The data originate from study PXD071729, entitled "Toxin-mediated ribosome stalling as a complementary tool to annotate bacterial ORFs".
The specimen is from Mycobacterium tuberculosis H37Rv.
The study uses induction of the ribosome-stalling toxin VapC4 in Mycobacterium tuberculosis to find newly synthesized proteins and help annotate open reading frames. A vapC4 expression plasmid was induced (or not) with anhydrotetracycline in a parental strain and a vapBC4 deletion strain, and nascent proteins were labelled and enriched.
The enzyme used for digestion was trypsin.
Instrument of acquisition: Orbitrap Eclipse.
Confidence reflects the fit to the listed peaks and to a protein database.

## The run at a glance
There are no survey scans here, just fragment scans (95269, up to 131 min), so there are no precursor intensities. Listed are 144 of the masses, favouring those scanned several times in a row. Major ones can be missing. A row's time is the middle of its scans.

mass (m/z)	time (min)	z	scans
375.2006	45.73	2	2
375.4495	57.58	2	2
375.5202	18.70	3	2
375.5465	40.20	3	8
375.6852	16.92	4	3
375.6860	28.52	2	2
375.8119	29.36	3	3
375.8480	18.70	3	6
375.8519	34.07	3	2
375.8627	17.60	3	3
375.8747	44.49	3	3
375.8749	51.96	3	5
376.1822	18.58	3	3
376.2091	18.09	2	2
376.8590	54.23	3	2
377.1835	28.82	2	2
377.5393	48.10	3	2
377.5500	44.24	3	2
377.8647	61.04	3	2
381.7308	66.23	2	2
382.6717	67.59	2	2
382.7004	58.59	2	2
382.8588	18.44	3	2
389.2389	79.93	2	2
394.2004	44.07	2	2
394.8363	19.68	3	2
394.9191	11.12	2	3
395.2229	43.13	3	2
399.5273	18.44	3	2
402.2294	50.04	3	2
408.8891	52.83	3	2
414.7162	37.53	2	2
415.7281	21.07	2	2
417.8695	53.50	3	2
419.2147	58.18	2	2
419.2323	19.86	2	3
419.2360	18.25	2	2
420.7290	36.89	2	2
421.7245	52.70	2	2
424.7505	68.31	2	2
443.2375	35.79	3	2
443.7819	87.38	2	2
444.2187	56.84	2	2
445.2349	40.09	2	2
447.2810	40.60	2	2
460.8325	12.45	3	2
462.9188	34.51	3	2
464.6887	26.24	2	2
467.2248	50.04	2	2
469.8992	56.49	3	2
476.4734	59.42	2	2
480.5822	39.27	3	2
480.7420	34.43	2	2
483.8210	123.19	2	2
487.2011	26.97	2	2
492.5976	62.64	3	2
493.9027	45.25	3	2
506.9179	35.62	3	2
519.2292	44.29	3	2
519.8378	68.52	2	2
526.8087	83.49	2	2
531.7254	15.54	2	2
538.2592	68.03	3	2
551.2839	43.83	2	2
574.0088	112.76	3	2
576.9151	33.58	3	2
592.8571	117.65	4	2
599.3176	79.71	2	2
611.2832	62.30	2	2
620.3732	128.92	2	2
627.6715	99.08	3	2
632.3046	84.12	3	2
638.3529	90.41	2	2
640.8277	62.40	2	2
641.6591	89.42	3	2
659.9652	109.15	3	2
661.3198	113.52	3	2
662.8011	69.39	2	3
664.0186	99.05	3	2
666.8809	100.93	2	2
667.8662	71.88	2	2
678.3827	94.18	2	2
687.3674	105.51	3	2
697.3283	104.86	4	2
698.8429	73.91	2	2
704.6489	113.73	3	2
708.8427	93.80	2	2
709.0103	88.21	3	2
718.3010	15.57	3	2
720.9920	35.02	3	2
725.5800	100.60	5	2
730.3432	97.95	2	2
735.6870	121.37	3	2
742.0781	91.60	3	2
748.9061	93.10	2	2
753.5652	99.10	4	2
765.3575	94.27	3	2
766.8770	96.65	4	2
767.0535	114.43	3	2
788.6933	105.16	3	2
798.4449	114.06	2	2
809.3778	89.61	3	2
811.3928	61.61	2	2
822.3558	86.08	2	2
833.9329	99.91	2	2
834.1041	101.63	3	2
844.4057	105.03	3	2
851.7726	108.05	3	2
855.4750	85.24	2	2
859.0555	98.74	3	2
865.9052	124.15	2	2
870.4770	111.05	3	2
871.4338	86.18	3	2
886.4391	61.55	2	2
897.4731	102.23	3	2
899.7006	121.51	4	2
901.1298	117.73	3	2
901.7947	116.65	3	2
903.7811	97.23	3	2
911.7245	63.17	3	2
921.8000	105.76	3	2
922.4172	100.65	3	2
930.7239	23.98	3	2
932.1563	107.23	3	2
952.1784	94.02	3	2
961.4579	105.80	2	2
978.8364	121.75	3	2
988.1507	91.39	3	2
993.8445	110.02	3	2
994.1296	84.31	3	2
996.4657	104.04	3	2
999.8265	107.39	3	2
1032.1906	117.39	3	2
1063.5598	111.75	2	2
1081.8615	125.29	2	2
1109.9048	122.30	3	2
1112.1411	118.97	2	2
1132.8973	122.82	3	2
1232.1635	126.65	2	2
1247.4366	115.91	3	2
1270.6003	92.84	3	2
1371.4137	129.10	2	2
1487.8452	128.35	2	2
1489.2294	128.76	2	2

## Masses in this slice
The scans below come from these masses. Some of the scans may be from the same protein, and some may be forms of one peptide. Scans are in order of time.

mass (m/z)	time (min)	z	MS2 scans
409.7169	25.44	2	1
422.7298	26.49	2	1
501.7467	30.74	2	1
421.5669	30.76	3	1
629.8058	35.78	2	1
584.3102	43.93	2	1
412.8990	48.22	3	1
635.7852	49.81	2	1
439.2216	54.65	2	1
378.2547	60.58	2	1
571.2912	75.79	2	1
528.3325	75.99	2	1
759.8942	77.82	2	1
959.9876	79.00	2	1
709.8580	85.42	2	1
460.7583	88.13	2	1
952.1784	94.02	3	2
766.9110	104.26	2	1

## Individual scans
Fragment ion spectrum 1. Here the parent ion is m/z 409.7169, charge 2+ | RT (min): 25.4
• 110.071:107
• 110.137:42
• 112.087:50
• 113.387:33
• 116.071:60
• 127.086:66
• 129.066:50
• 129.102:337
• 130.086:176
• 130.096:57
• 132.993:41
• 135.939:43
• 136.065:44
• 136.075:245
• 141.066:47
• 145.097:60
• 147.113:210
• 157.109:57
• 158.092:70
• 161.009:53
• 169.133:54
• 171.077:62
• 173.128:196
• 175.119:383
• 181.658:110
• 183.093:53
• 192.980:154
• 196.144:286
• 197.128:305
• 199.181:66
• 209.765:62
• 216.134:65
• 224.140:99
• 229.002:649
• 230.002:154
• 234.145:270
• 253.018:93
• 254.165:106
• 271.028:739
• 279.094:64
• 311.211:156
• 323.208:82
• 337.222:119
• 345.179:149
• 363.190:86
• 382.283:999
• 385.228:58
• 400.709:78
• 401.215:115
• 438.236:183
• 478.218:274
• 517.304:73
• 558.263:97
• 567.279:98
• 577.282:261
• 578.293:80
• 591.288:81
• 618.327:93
Likeliest peptide: QLVDESK (prob. 0.99)
Explained peaks: 129.102 (y1-H2O), 130.086 (y1-NH3), 147.113 (y1), 216.134 (y2-H2O), 224.140 (b2-H2O), 234.145 (y2), 323.208 (b3-H2O), 345.179 (y3-H2O), 363.190 (y3), 400.709 (precursor-H2O++), 438.236 (b4-H2O), 478.218 (y4), 567.279 (b5-H2O), 577.282 (y5)

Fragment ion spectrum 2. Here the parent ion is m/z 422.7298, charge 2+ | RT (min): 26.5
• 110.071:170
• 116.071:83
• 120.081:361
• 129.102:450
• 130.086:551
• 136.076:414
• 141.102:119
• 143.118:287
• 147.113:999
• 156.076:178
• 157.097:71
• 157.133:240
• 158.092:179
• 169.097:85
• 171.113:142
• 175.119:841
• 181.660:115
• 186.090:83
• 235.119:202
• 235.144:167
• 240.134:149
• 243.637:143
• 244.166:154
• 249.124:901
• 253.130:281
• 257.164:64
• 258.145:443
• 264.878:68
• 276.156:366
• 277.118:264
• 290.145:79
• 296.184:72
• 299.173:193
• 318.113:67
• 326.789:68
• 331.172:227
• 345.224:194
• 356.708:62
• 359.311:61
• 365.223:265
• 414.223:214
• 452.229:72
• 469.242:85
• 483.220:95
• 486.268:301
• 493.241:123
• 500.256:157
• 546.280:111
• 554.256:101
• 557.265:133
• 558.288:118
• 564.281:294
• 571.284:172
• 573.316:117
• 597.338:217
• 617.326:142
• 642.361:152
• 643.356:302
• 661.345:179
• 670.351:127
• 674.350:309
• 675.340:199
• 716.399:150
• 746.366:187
Likeliest peptide: VATSPVDR (prob. 0.85)
Explained peaks: 143.118 (a2), 158.092 (y1-NH3), 171.113 (b2), 175.119 (y1), 243.637 (y4++), 244.166 (a3), 290.145 (y2), 469.242 (y4-NH3), 486.268 (y4), 674.350 (y6)

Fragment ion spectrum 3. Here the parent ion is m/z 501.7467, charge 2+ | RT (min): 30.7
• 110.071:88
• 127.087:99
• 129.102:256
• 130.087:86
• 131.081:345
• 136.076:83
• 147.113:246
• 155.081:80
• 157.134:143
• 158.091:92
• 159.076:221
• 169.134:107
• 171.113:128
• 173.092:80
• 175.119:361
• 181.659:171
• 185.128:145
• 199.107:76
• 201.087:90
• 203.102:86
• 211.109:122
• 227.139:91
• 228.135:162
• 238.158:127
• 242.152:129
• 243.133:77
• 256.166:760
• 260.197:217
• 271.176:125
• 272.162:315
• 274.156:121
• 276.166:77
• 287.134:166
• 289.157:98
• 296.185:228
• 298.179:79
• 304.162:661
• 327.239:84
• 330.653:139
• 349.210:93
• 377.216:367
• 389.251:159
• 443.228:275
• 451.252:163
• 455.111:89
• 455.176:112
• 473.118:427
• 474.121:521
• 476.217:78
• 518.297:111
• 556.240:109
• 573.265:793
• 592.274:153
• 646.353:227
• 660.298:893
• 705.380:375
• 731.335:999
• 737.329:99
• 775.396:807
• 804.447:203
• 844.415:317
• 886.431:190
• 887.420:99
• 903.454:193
Likeliest peptide: SALASPGDER (prob. 0.99)
Explained peaks: 131.081 (a2), 158.091 (y1-NH3), 159.076 (b2), 175.119 (y1), 256.166 (internal ALA), 272.162 (b3), 287.134 (y5++), 304.162 (y2), 330.653 (y6++), 476.217 (y4), 556.240 (y5-NH3), 573.265 (y5), 660.298 (y6), 731.335 (y7), 844.415 (y8)

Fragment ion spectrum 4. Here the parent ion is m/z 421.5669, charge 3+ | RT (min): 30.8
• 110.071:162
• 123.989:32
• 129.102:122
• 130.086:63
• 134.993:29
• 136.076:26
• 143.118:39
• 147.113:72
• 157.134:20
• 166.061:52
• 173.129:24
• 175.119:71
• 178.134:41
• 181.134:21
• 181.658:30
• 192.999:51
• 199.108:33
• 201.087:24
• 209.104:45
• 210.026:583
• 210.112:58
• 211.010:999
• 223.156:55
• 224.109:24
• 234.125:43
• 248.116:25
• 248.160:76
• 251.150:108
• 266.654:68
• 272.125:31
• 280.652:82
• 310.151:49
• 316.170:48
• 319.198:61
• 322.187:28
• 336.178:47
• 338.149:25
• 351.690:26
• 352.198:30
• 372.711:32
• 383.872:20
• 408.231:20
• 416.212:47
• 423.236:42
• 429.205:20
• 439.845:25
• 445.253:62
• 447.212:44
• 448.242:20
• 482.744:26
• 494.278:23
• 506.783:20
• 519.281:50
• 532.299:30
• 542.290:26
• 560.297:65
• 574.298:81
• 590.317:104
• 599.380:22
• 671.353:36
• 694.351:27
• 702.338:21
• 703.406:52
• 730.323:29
Likeliest peptide: LHATHLAAEATK (prob. 0.99)
Explained peaks: 110.071 (immonium H), 129.102 (y1-H2O), 130.086 (y1-NH3), 147.113 (y1), 223.156 (a2), 248.160 (y2), 251.150 (b2), 272.125 (internal AAE), 280.652 (b5++), 310.151 (internal HAT), 319.198 (y3), 322.187 (b3), 352.198 (y7++), 372.711 (b7++), 383.872 (y11+++), 408.231 (b8++), 423.236 (b4), 447.212 (internal HATH), 448.242 (y4), 506.783 (y10++), 519.281 (y5), 532.299 (a5), 542.290 (b5-H2O), 560.297 (b5), 590.317 (y6), 703.406 (y7)

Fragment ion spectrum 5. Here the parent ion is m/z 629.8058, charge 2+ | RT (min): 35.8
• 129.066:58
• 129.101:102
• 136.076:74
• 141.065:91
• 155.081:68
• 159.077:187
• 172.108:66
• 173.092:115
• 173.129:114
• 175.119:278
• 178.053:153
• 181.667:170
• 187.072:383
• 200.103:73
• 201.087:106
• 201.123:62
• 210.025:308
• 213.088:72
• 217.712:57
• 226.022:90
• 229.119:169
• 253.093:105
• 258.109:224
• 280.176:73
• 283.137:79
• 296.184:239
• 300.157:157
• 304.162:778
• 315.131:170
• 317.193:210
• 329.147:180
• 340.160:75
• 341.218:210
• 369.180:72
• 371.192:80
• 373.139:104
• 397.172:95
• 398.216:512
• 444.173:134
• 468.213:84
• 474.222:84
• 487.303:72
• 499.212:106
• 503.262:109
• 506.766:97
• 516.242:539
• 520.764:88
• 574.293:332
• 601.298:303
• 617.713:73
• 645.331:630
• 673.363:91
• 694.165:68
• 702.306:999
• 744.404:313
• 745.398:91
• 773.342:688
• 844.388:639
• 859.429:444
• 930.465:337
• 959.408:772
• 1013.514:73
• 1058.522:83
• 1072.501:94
Likeliest peptide: AEQADVAAADAAR (prob. 0.99)
Explained peaks: 173.092 (a2), 175.119 (y1), 201.087 (b2), 258.109 (internal AAD), 315.131 (internal QAD), 317.193 (y3), 329.147 (b3), 444.173 (internal EQAD), 503.262 (y5), 520.764 (y11-H2O++), 574.293 (y6), 645.331 (y7), 744.404 (y8), 859.429 (y9), 930.465 (y10), 1058.522 (y11)
Likely co-fragmented peptide: GEIDAAGEPDER/2 at m/z 629.78, with 187.072 (b2), 300.157 (b3), 304.162 (y2), 516.242 (y4), 702.306 (y6), 773.342 (y7), 959.408 (y9)

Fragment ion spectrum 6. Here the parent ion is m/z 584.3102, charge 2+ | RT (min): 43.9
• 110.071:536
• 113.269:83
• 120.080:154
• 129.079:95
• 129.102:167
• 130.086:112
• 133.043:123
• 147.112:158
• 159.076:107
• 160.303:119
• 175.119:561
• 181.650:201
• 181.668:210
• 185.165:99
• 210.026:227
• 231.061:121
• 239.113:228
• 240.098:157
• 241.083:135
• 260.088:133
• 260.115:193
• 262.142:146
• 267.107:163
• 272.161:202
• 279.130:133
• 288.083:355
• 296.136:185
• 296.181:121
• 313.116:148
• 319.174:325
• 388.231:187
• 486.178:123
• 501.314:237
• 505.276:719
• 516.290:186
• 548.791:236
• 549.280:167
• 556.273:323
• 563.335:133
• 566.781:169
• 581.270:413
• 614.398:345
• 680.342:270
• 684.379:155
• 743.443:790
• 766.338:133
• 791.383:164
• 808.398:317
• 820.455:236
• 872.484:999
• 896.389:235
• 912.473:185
Likeliest peptide: ASHEELLAAAR (prob. 0.99)
Explained peaks: 110.071 (immonium H), 159.076 (b2), 175.119 (y1), 296.136 (b3), 388.231 (y4), 501.314 (y5), 505.276 (y9++), 548.791 (y10++), 614.398 (y6), 743.443 (y7), 872.484 (y8)
Likely co-fragmented peptide: DDGAQVFDGSR/2 at m/z 583.76, with 231.061 (b2), 288.083 (b3), 319.174 (y3), 581.270 (y5), 680.342 (y6), 808.398 (y7)

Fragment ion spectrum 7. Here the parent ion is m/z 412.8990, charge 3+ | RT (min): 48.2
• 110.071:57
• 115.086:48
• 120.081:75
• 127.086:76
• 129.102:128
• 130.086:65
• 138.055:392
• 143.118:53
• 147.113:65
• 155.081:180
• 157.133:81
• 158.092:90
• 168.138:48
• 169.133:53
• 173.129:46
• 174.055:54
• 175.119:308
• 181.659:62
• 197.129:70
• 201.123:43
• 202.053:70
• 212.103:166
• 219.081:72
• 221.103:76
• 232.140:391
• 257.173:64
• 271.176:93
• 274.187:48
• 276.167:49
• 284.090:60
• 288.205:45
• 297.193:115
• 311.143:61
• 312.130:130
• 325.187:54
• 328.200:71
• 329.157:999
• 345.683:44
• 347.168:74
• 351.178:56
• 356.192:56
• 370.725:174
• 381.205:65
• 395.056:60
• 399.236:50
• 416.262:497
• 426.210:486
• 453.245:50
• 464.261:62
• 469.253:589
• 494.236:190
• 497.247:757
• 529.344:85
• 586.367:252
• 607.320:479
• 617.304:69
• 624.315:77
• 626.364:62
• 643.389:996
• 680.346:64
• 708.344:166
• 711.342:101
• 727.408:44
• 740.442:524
Likeliest peptide: RGDPAPGGIGAIR (prob. 0.99)
Explained peaks: 127.086 (internal PG-CO), 155.081 (internal PG), 158.092 (y1-NH3), 175.119 (y1), 212.103 (internal PGG), 271.176 (y2-NH3), 288.205 (y2), 311.143 (b3-H2O), 312.130 (b3-NH3), 325.187 (internal PGGI), 329.157 (b3), 370.725 (y8++), 399.236 (y4-NH3), 416.262 (y4), 426.210 (b4), 453.245 (internal PGGIGA), 469.253 (a5), 497.247 (b5), 529.344 (y5), 586.367 (y6), 626.364 (y7-NH3), 643.389 (y7), 680.346 (a8), 708.344 (b8), 740.442 (y8)

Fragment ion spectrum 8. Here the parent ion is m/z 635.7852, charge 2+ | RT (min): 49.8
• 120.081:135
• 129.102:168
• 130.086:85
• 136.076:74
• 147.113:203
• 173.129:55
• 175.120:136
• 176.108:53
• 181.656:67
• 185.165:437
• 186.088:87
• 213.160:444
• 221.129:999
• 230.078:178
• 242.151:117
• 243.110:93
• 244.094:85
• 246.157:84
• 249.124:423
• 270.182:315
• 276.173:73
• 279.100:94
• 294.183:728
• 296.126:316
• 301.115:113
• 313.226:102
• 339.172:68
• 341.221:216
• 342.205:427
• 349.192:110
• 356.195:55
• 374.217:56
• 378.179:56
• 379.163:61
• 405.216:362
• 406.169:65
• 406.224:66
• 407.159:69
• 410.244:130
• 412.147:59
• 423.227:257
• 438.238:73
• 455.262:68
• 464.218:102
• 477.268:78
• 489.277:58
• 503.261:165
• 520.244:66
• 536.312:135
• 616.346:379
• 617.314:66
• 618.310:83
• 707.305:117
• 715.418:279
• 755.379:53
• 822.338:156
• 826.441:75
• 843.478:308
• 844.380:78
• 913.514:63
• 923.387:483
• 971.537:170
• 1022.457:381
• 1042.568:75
Likeliest peptide: TFVTDQDDMAK (prob. 0.99)
Explained peaks: 120.081 (immonium F), 129.102 (y1-H2O), 130.086 (y1-NH3), 147.113 (y1), 221.129 (a2), 249.124 (b2), 349.192 (y3), 464.218 (y4), 707.305 (y6), 822.338 (y7), 923.387 (y8), 1022.457 (y9)
Likely co-fragmented peptide: DNAQQVIEQAR/2 at m/z 636.32, with 175.120 (y1), 230.078 (b2), 246.157 (y2), 301.115 (b3), 374.217 (y3), 503.261 (y4), 616.346 (y5), 715.418 (y6), 971.537 (y8), 1042.568 (y9)

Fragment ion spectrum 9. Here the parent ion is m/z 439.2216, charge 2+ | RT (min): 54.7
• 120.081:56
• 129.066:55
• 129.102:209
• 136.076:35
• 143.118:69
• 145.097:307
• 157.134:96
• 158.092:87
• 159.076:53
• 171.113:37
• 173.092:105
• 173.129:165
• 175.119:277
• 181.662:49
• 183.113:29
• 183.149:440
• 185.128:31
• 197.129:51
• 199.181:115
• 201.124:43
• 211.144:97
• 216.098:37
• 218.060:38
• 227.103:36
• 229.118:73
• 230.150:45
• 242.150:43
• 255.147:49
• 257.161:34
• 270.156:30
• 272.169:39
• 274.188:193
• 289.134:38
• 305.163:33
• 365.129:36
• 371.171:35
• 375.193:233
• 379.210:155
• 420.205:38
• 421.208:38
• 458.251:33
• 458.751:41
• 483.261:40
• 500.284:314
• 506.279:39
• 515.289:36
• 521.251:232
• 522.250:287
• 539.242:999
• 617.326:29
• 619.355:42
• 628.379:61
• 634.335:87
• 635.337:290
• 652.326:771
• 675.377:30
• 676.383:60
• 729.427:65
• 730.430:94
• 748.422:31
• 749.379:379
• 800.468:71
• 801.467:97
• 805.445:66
Likeliest peptide: GAPLC(cam)GFR (prob. 0.99)
Explained peaks: 120.081 (immonium F), 129.066 (b2), 158.092 (y1-NH3), 175.119 (y1), 305.163 (y2-NH3), 365.129 (internal C(cam)GF), 375.193 (y6++), 379.210 (y3), 539.242 (y4), 652.326 (y5), 749.379 (y6)
Likely co-fragmented peptide: TAILDATKPEVR/3 at m/z 438.59, with 173.092 (b2), 274.188 (y2), 500.284 (y4), 628.379 (y5), 729.427 (y6), 800.468 (y7)

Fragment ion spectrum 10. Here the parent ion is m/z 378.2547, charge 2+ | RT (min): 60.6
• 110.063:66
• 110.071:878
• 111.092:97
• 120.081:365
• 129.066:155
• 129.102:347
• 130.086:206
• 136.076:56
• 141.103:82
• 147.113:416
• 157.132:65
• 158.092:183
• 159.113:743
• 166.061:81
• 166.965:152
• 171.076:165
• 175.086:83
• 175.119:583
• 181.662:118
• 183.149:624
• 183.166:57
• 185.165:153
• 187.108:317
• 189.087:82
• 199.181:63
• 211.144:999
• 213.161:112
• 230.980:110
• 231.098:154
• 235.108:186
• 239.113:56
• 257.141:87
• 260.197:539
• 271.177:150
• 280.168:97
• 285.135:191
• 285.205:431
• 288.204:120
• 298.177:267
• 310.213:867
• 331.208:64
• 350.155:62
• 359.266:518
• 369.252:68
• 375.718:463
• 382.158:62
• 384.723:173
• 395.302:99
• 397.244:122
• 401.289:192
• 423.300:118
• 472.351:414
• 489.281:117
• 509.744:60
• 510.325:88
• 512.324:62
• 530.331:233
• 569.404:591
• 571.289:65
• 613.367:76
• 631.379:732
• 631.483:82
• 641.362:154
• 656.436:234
Likeliest peptide: VSPLVLK (prob. 0.99)
Explained peaks: 129.102 (y1-H2O), 130.086 (y1-NH3), 147.113 (y1), 159.113 (a2), 187.108 (b2), 260.197 (y2), 280.168 (internal SPL-H2O), 285.205 (y5++), 298.177 (internal SPL), 310.213 (internal PLV), 359.266 (y3), 369.252 (precursor-H2O++), 397.244 (b4), 423.300 (internal PLVL), 472.351 (y4), 569.404 (y5), 656.436 (y6)

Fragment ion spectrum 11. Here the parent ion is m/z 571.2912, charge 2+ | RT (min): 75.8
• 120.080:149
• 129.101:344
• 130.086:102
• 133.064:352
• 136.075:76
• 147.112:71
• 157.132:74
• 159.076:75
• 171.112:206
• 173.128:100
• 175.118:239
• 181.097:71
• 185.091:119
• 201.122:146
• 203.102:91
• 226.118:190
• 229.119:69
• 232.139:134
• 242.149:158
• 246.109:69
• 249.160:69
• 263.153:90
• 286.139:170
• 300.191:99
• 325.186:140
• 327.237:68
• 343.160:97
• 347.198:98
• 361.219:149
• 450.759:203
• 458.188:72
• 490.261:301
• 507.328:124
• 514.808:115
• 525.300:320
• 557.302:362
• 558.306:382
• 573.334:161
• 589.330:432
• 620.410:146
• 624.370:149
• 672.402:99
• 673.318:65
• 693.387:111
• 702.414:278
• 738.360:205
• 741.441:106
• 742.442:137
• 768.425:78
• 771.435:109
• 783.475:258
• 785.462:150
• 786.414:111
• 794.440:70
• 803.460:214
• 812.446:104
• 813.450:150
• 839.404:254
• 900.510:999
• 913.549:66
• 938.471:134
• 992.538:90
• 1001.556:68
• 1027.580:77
Likeliest peptide: SLAFAHPADGR (prob. 0.55)
Explained peaks: 120.080 (immonium F), 173.128 (a2), 175.118 (y1), 201.122 (b2), 232.139 (y2), 490.261 (b5)

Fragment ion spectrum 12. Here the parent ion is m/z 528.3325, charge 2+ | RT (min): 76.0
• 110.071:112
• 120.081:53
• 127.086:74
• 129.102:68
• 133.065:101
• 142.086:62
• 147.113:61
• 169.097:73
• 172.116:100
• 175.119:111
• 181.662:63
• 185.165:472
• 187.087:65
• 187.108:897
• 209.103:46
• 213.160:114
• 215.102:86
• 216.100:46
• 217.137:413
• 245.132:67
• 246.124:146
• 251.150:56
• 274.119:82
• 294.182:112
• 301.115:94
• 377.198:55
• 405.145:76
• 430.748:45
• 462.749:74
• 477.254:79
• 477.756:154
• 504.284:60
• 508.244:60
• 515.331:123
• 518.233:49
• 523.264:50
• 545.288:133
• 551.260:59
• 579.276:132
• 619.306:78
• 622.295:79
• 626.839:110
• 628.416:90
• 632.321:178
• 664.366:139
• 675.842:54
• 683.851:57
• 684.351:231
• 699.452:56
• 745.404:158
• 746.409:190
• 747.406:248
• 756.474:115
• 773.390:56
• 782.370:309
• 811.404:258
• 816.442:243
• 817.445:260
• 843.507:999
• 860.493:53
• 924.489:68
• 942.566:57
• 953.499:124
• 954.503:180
Likeliest peptide: LVSGALLQVR (prob. 0.99)
Explained peaks: 175.119 (y1), 185.165 (a2), 213.160 (b2), 216.100 (internal SGA), 515.331 (y4), 628.416 (y5), 699.452 (y6), 756.474 (y7), 843.507 (y8), 942.566 (y9)
Likely co-fragmented peptide: DVDGQLHALSPIC(cam)R/3 at m/z 527.60, with 215.102 (b2), 545.288 (y4), 632.321 (y5), 745.404 (y6), 816.442 (y7), 953.499 (y8)

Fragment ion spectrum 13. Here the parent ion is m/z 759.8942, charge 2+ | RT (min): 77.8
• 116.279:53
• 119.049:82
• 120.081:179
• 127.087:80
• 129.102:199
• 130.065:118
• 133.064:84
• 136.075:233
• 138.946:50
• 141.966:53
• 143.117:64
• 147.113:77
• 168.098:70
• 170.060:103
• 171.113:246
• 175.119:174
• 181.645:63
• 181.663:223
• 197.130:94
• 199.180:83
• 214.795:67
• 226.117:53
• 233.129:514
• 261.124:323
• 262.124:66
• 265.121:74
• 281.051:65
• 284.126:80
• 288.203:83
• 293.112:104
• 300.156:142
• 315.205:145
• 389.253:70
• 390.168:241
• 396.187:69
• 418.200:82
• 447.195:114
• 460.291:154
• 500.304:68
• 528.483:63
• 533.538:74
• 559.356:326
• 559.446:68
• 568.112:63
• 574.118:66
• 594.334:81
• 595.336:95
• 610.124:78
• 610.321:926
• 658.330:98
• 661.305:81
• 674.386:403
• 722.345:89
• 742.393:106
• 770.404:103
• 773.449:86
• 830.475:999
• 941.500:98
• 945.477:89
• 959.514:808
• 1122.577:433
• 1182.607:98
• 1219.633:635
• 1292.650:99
Likeliest peptide: IGEPYEGVDVATIR (prob. 0.99)
Explained peaks: 136.075 (immonium Y), 143.117 (a2), 171.113 (b2), 175.119 (y1), 233.129 (internal PY-CO), 261.124 (internal PY), 265.121 (internal YE-CO), 284.126 (internal GEP), 288.203 (y2), 293.112 (internal YE), 300.156 (b3), 389.253 (y3), 390.168 (internal EPY), 460.291 (y4), 559.356 (y5), 610.321 (y11++), 674.386 (y6), 773.449 (y7), 830.475 (y8), 941.500 (y9-H2O), 959.514 (y9), 1122.577 (y10), 1219.633 (y11)

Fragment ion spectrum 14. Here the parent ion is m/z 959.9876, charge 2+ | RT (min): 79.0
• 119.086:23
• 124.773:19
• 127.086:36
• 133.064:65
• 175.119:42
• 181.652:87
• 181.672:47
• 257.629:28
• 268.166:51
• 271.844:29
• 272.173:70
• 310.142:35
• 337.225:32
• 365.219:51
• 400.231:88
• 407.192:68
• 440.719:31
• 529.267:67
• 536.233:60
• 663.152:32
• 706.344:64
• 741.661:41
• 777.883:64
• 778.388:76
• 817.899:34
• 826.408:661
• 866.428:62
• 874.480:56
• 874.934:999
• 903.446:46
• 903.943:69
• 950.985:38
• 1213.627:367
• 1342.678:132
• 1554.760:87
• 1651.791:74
Likeliest peptide: LGPPPDEPNQFVVEGAPR (prob. 0.99)
Explained peaks: 175.119 (y1), 268.166 (b3), 272.173 (y2), 310.142 (internal PPD), 337.225 (a4), 365.219 (b4), 400.231 (y4), 407.192 (internal PPPD), 536.233 (internal PPPDE), 706.344 (b7), 777.883 (y14++), 778.388 (y14++ isotope), 817.899 (y15-NH3++), 826.408 (y15++), 866.428 (y16-NH3++), 874.480 (y8), 874.934 (y16++), 903.446 (y17++), 903.943 (y17++ isotope), 950.985 (precursor-H2O++), 1213.627 (y11), 1342.678 (y12), 1554.760 (y14)

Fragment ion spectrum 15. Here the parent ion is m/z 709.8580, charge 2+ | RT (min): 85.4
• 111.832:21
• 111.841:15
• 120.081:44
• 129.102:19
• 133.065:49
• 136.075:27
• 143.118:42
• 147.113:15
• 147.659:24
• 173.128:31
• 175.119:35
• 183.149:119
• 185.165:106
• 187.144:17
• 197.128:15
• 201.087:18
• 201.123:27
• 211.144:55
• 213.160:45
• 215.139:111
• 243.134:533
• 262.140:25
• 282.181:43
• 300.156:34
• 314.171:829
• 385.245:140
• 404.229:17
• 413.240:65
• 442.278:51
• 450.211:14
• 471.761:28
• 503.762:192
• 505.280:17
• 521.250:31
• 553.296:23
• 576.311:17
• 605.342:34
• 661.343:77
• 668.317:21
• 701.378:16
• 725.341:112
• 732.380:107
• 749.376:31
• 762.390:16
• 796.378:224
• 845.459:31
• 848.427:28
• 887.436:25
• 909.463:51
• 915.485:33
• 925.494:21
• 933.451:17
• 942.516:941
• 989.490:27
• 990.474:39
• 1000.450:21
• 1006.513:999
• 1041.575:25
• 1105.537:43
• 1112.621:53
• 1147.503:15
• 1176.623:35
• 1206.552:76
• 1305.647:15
Likeliest peptide: LVTDGGNWATWAK (prob. 0.90)
Explained peaks: 129.102 (y1-H2O), 147.113 (y1), 185.165 (a2), 201.123 (y2-NH3), 213.160 (b2), 404.229 (y3), 505.280 (y4), 576.311 (y5), 762.390 (y6), 933.451 (y8), 990.474 (y9), 1206.552 (y11), 1305.647 (y12)

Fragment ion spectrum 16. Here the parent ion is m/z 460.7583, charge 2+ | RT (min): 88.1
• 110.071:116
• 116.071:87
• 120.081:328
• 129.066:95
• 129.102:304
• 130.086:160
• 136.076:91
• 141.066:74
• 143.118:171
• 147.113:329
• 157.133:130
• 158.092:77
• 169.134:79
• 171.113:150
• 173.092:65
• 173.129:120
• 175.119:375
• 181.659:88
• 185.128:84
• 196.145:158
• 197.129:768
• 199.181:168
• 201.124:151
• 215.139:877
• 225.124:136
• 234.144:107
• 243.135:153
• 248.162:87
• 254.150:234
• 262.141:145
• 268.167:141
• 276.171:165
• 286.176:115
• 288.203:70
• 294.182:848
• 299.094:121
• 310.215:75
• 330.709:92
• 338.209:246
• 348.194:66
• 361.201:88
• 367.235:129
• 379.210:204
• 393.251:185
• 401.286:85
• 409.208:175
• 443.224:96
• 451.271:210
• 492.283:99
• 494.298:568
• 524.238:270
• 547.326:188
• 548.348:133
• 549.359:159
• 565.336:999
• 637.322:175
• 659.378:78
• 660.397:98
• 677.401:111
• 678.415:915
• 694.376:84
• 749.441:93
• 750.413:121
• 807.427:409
Likeliest peptide: LGLIDFDK (prob. 0.99)
Explained peaks: 120.081 (immonium F), 129.102 (y1-H2O), 130.086 (y1-NH3), 143.118 (a2), 147.113 (y1), 171.113 (b2), 262.141 (y2), 409.208 (y3), 494.298 (b5-H2O), 524.238 (y4), 637.322 (y5), 659.378 (b6), 750.413 (y6), 807.427 (y7)

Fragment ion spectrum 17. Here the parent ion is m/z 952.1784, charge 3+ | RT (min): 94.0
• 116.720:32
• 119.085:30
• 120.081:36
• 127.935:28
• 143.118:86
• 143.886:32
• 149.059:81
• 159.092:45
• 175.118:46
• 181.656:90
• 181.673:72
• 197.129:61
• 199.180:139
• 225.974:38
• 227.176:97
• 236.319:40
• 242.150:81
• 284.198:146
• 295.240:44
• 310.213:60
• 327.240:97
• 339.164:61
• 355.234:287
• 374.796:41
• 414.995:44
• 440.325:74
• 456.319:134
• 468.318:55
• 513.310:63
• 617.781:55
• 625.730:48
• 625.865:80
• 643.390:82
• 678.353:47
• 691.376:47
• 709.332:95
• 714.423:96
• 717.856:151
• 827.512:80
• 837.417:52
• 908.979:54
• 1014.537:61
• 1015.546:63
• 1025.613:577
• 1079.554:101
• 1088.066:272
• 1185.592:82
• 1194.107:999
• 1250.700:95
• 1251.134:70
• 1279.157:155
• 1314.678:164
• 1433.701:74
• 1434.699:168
Likeliest peptide: ILAGLPDQRPDEGQGGPGAPTLAGLQVAR (prob. 0.90)
Explained peaks: 175.118 (y1), 199.180 (a2), 227.176 (b2), 242.150 (internal LQ), 327.240 (a4), 355.234 (b4), 440.325 (a5), 468.318 (b5), 513.310 (y10++), 625.865 (y13++), 643.390 (y6), 714.423 (y7), 827.512 (y8), 1025.613 (y10), 1079.554 (y22-NH3++), 1088.066 (y22++), 1185.592 (y24-NH3++), 1194.107 (y24++), 1279.157 (y26++), 1314.678 (y27++)

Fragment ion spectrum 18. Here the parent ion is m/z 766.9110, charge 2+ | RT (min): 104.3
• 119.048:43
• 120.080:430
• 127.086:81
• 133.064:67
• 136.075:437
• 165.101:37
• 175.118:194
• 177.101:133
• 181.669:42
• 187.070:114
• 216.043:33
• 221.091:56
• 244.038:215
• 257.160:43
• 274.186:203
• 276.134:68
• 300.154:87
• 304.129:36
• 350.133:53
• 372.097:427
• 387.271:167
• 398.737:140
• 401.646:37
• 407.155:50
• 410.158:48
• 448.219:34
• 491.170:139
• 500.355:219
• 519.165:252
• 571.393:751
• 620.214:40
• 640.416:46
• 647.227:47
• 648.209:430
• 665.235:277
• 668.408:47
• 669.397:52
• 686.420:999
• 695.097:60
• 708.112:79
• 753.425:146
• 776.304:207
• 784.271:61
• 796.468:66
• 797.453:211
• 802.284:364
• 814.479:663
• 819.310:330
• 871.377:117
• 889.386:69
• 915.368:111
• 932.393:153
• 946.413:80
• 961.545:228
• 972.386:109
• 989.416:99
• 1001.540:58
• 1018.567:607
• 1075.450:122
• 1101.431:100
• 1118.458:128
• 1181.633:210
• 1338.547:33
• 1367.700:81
Likeliest peptide: FAYDGLIPLPDGVR (prob. 0.60)
Explained peaks: 120.080 (immonium F), 136.075 (immonium Y), 175.118 (y1), 257.160 (y2-NH3), 274.186 (y2), 753.425 (y7)

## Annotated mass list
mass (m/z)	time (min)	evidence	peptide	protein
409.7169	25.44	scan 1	QLVDESK	Rv3480c (or a close relative)
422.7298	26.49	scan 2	VATSPVDR	Helicase ATP-binding domain-containing protein (O50435)
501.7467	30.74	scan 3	SALASPGDER	Rv3480c (or a close relative)
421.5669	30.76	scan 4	LHATHLAAEATK	Rv3087
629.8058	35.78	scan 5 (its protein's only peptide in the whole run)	AEQADVAAADAAR	fadE34 (rests on one peptide)
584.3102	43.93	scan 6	ASHEELLAAAR	Rv3087
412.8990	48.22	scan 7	RGDPAPGGIGAIR	SRPBCC family protein (Q7D7S7)
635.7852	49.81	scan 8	TFVTDQDDMAK	csm5
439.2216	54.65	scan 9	GAPLC(cam)GFR	nuoE
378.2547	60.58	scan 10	VSPLVLK	csm5
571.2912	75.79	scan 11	SLAFAHPADGR (uncertain)	Rv1540, if the peptide is right
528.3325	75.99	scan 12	LVSGALLQVR	Rv1540
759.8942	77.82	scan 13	IGEPYEGVDVATIR	Helicase ATP-binding domain-containing protein (O50435)
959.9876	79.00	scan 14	LGPPPDEPNQFVVEGAPR	nuoE
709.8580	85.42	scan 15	LVTDGGNWATWAK	SRPBCC family protein (Q7D7S7)
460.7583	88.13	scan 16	LGLIDFDK	rpmF
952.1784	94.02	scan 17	ILAGLPDQRPDEGQGGPGAPTLAGLQVAR	nuoE
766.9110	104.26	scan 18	FAYDGLIPLPDGVR (uncertain)	Helicase ATP-binding domain-containing protein (O50435), if the peptide is right

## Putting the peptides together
- Scans 1 and 3: 2 peptides of Putative diacyglycerol O-acyltransferase Rv3480c (Rv3480c, P9WKA7). These scans cover residues 46-52 and 92-101 of its 497 residues. Each could also come from a close relative.
- Scans 2 and 13: 2 peptides of Helicase ATP-binding domain-containing protein (Rv1179c, O50435). These scans cover residues 383-390 and 670-683 of its 939 residues. Scan 18 may belong here too.
- Scans 4 and 6: 2 peptides of Putative diacyglycerol O-acyltransferase Rv3087 (Rv3087, P9WKB1). These scans cover residues 330-341 and 452-462 of its 472 residues.
- Scans 7 and 15: 2 peptides of SRPBCC family protein (MT1970, Q7D7S7). These scans cover residues 31-43 and 54-66 of its 161 residues.
- Scans 8 and 10: 2 peptides of CRISPR system Cms protein Csm5 (csm5, P9WJF5). These scans cover residues 316-326 and 347-353 of its 375 residues.
- Scans 9, 14 and 17: 3 peptides of NADH-quinone oxidoreductase subunit E (nuoE, P9WIV5). These scans cover residues 13-30, 198-205 and 210-238 of its 252 residues.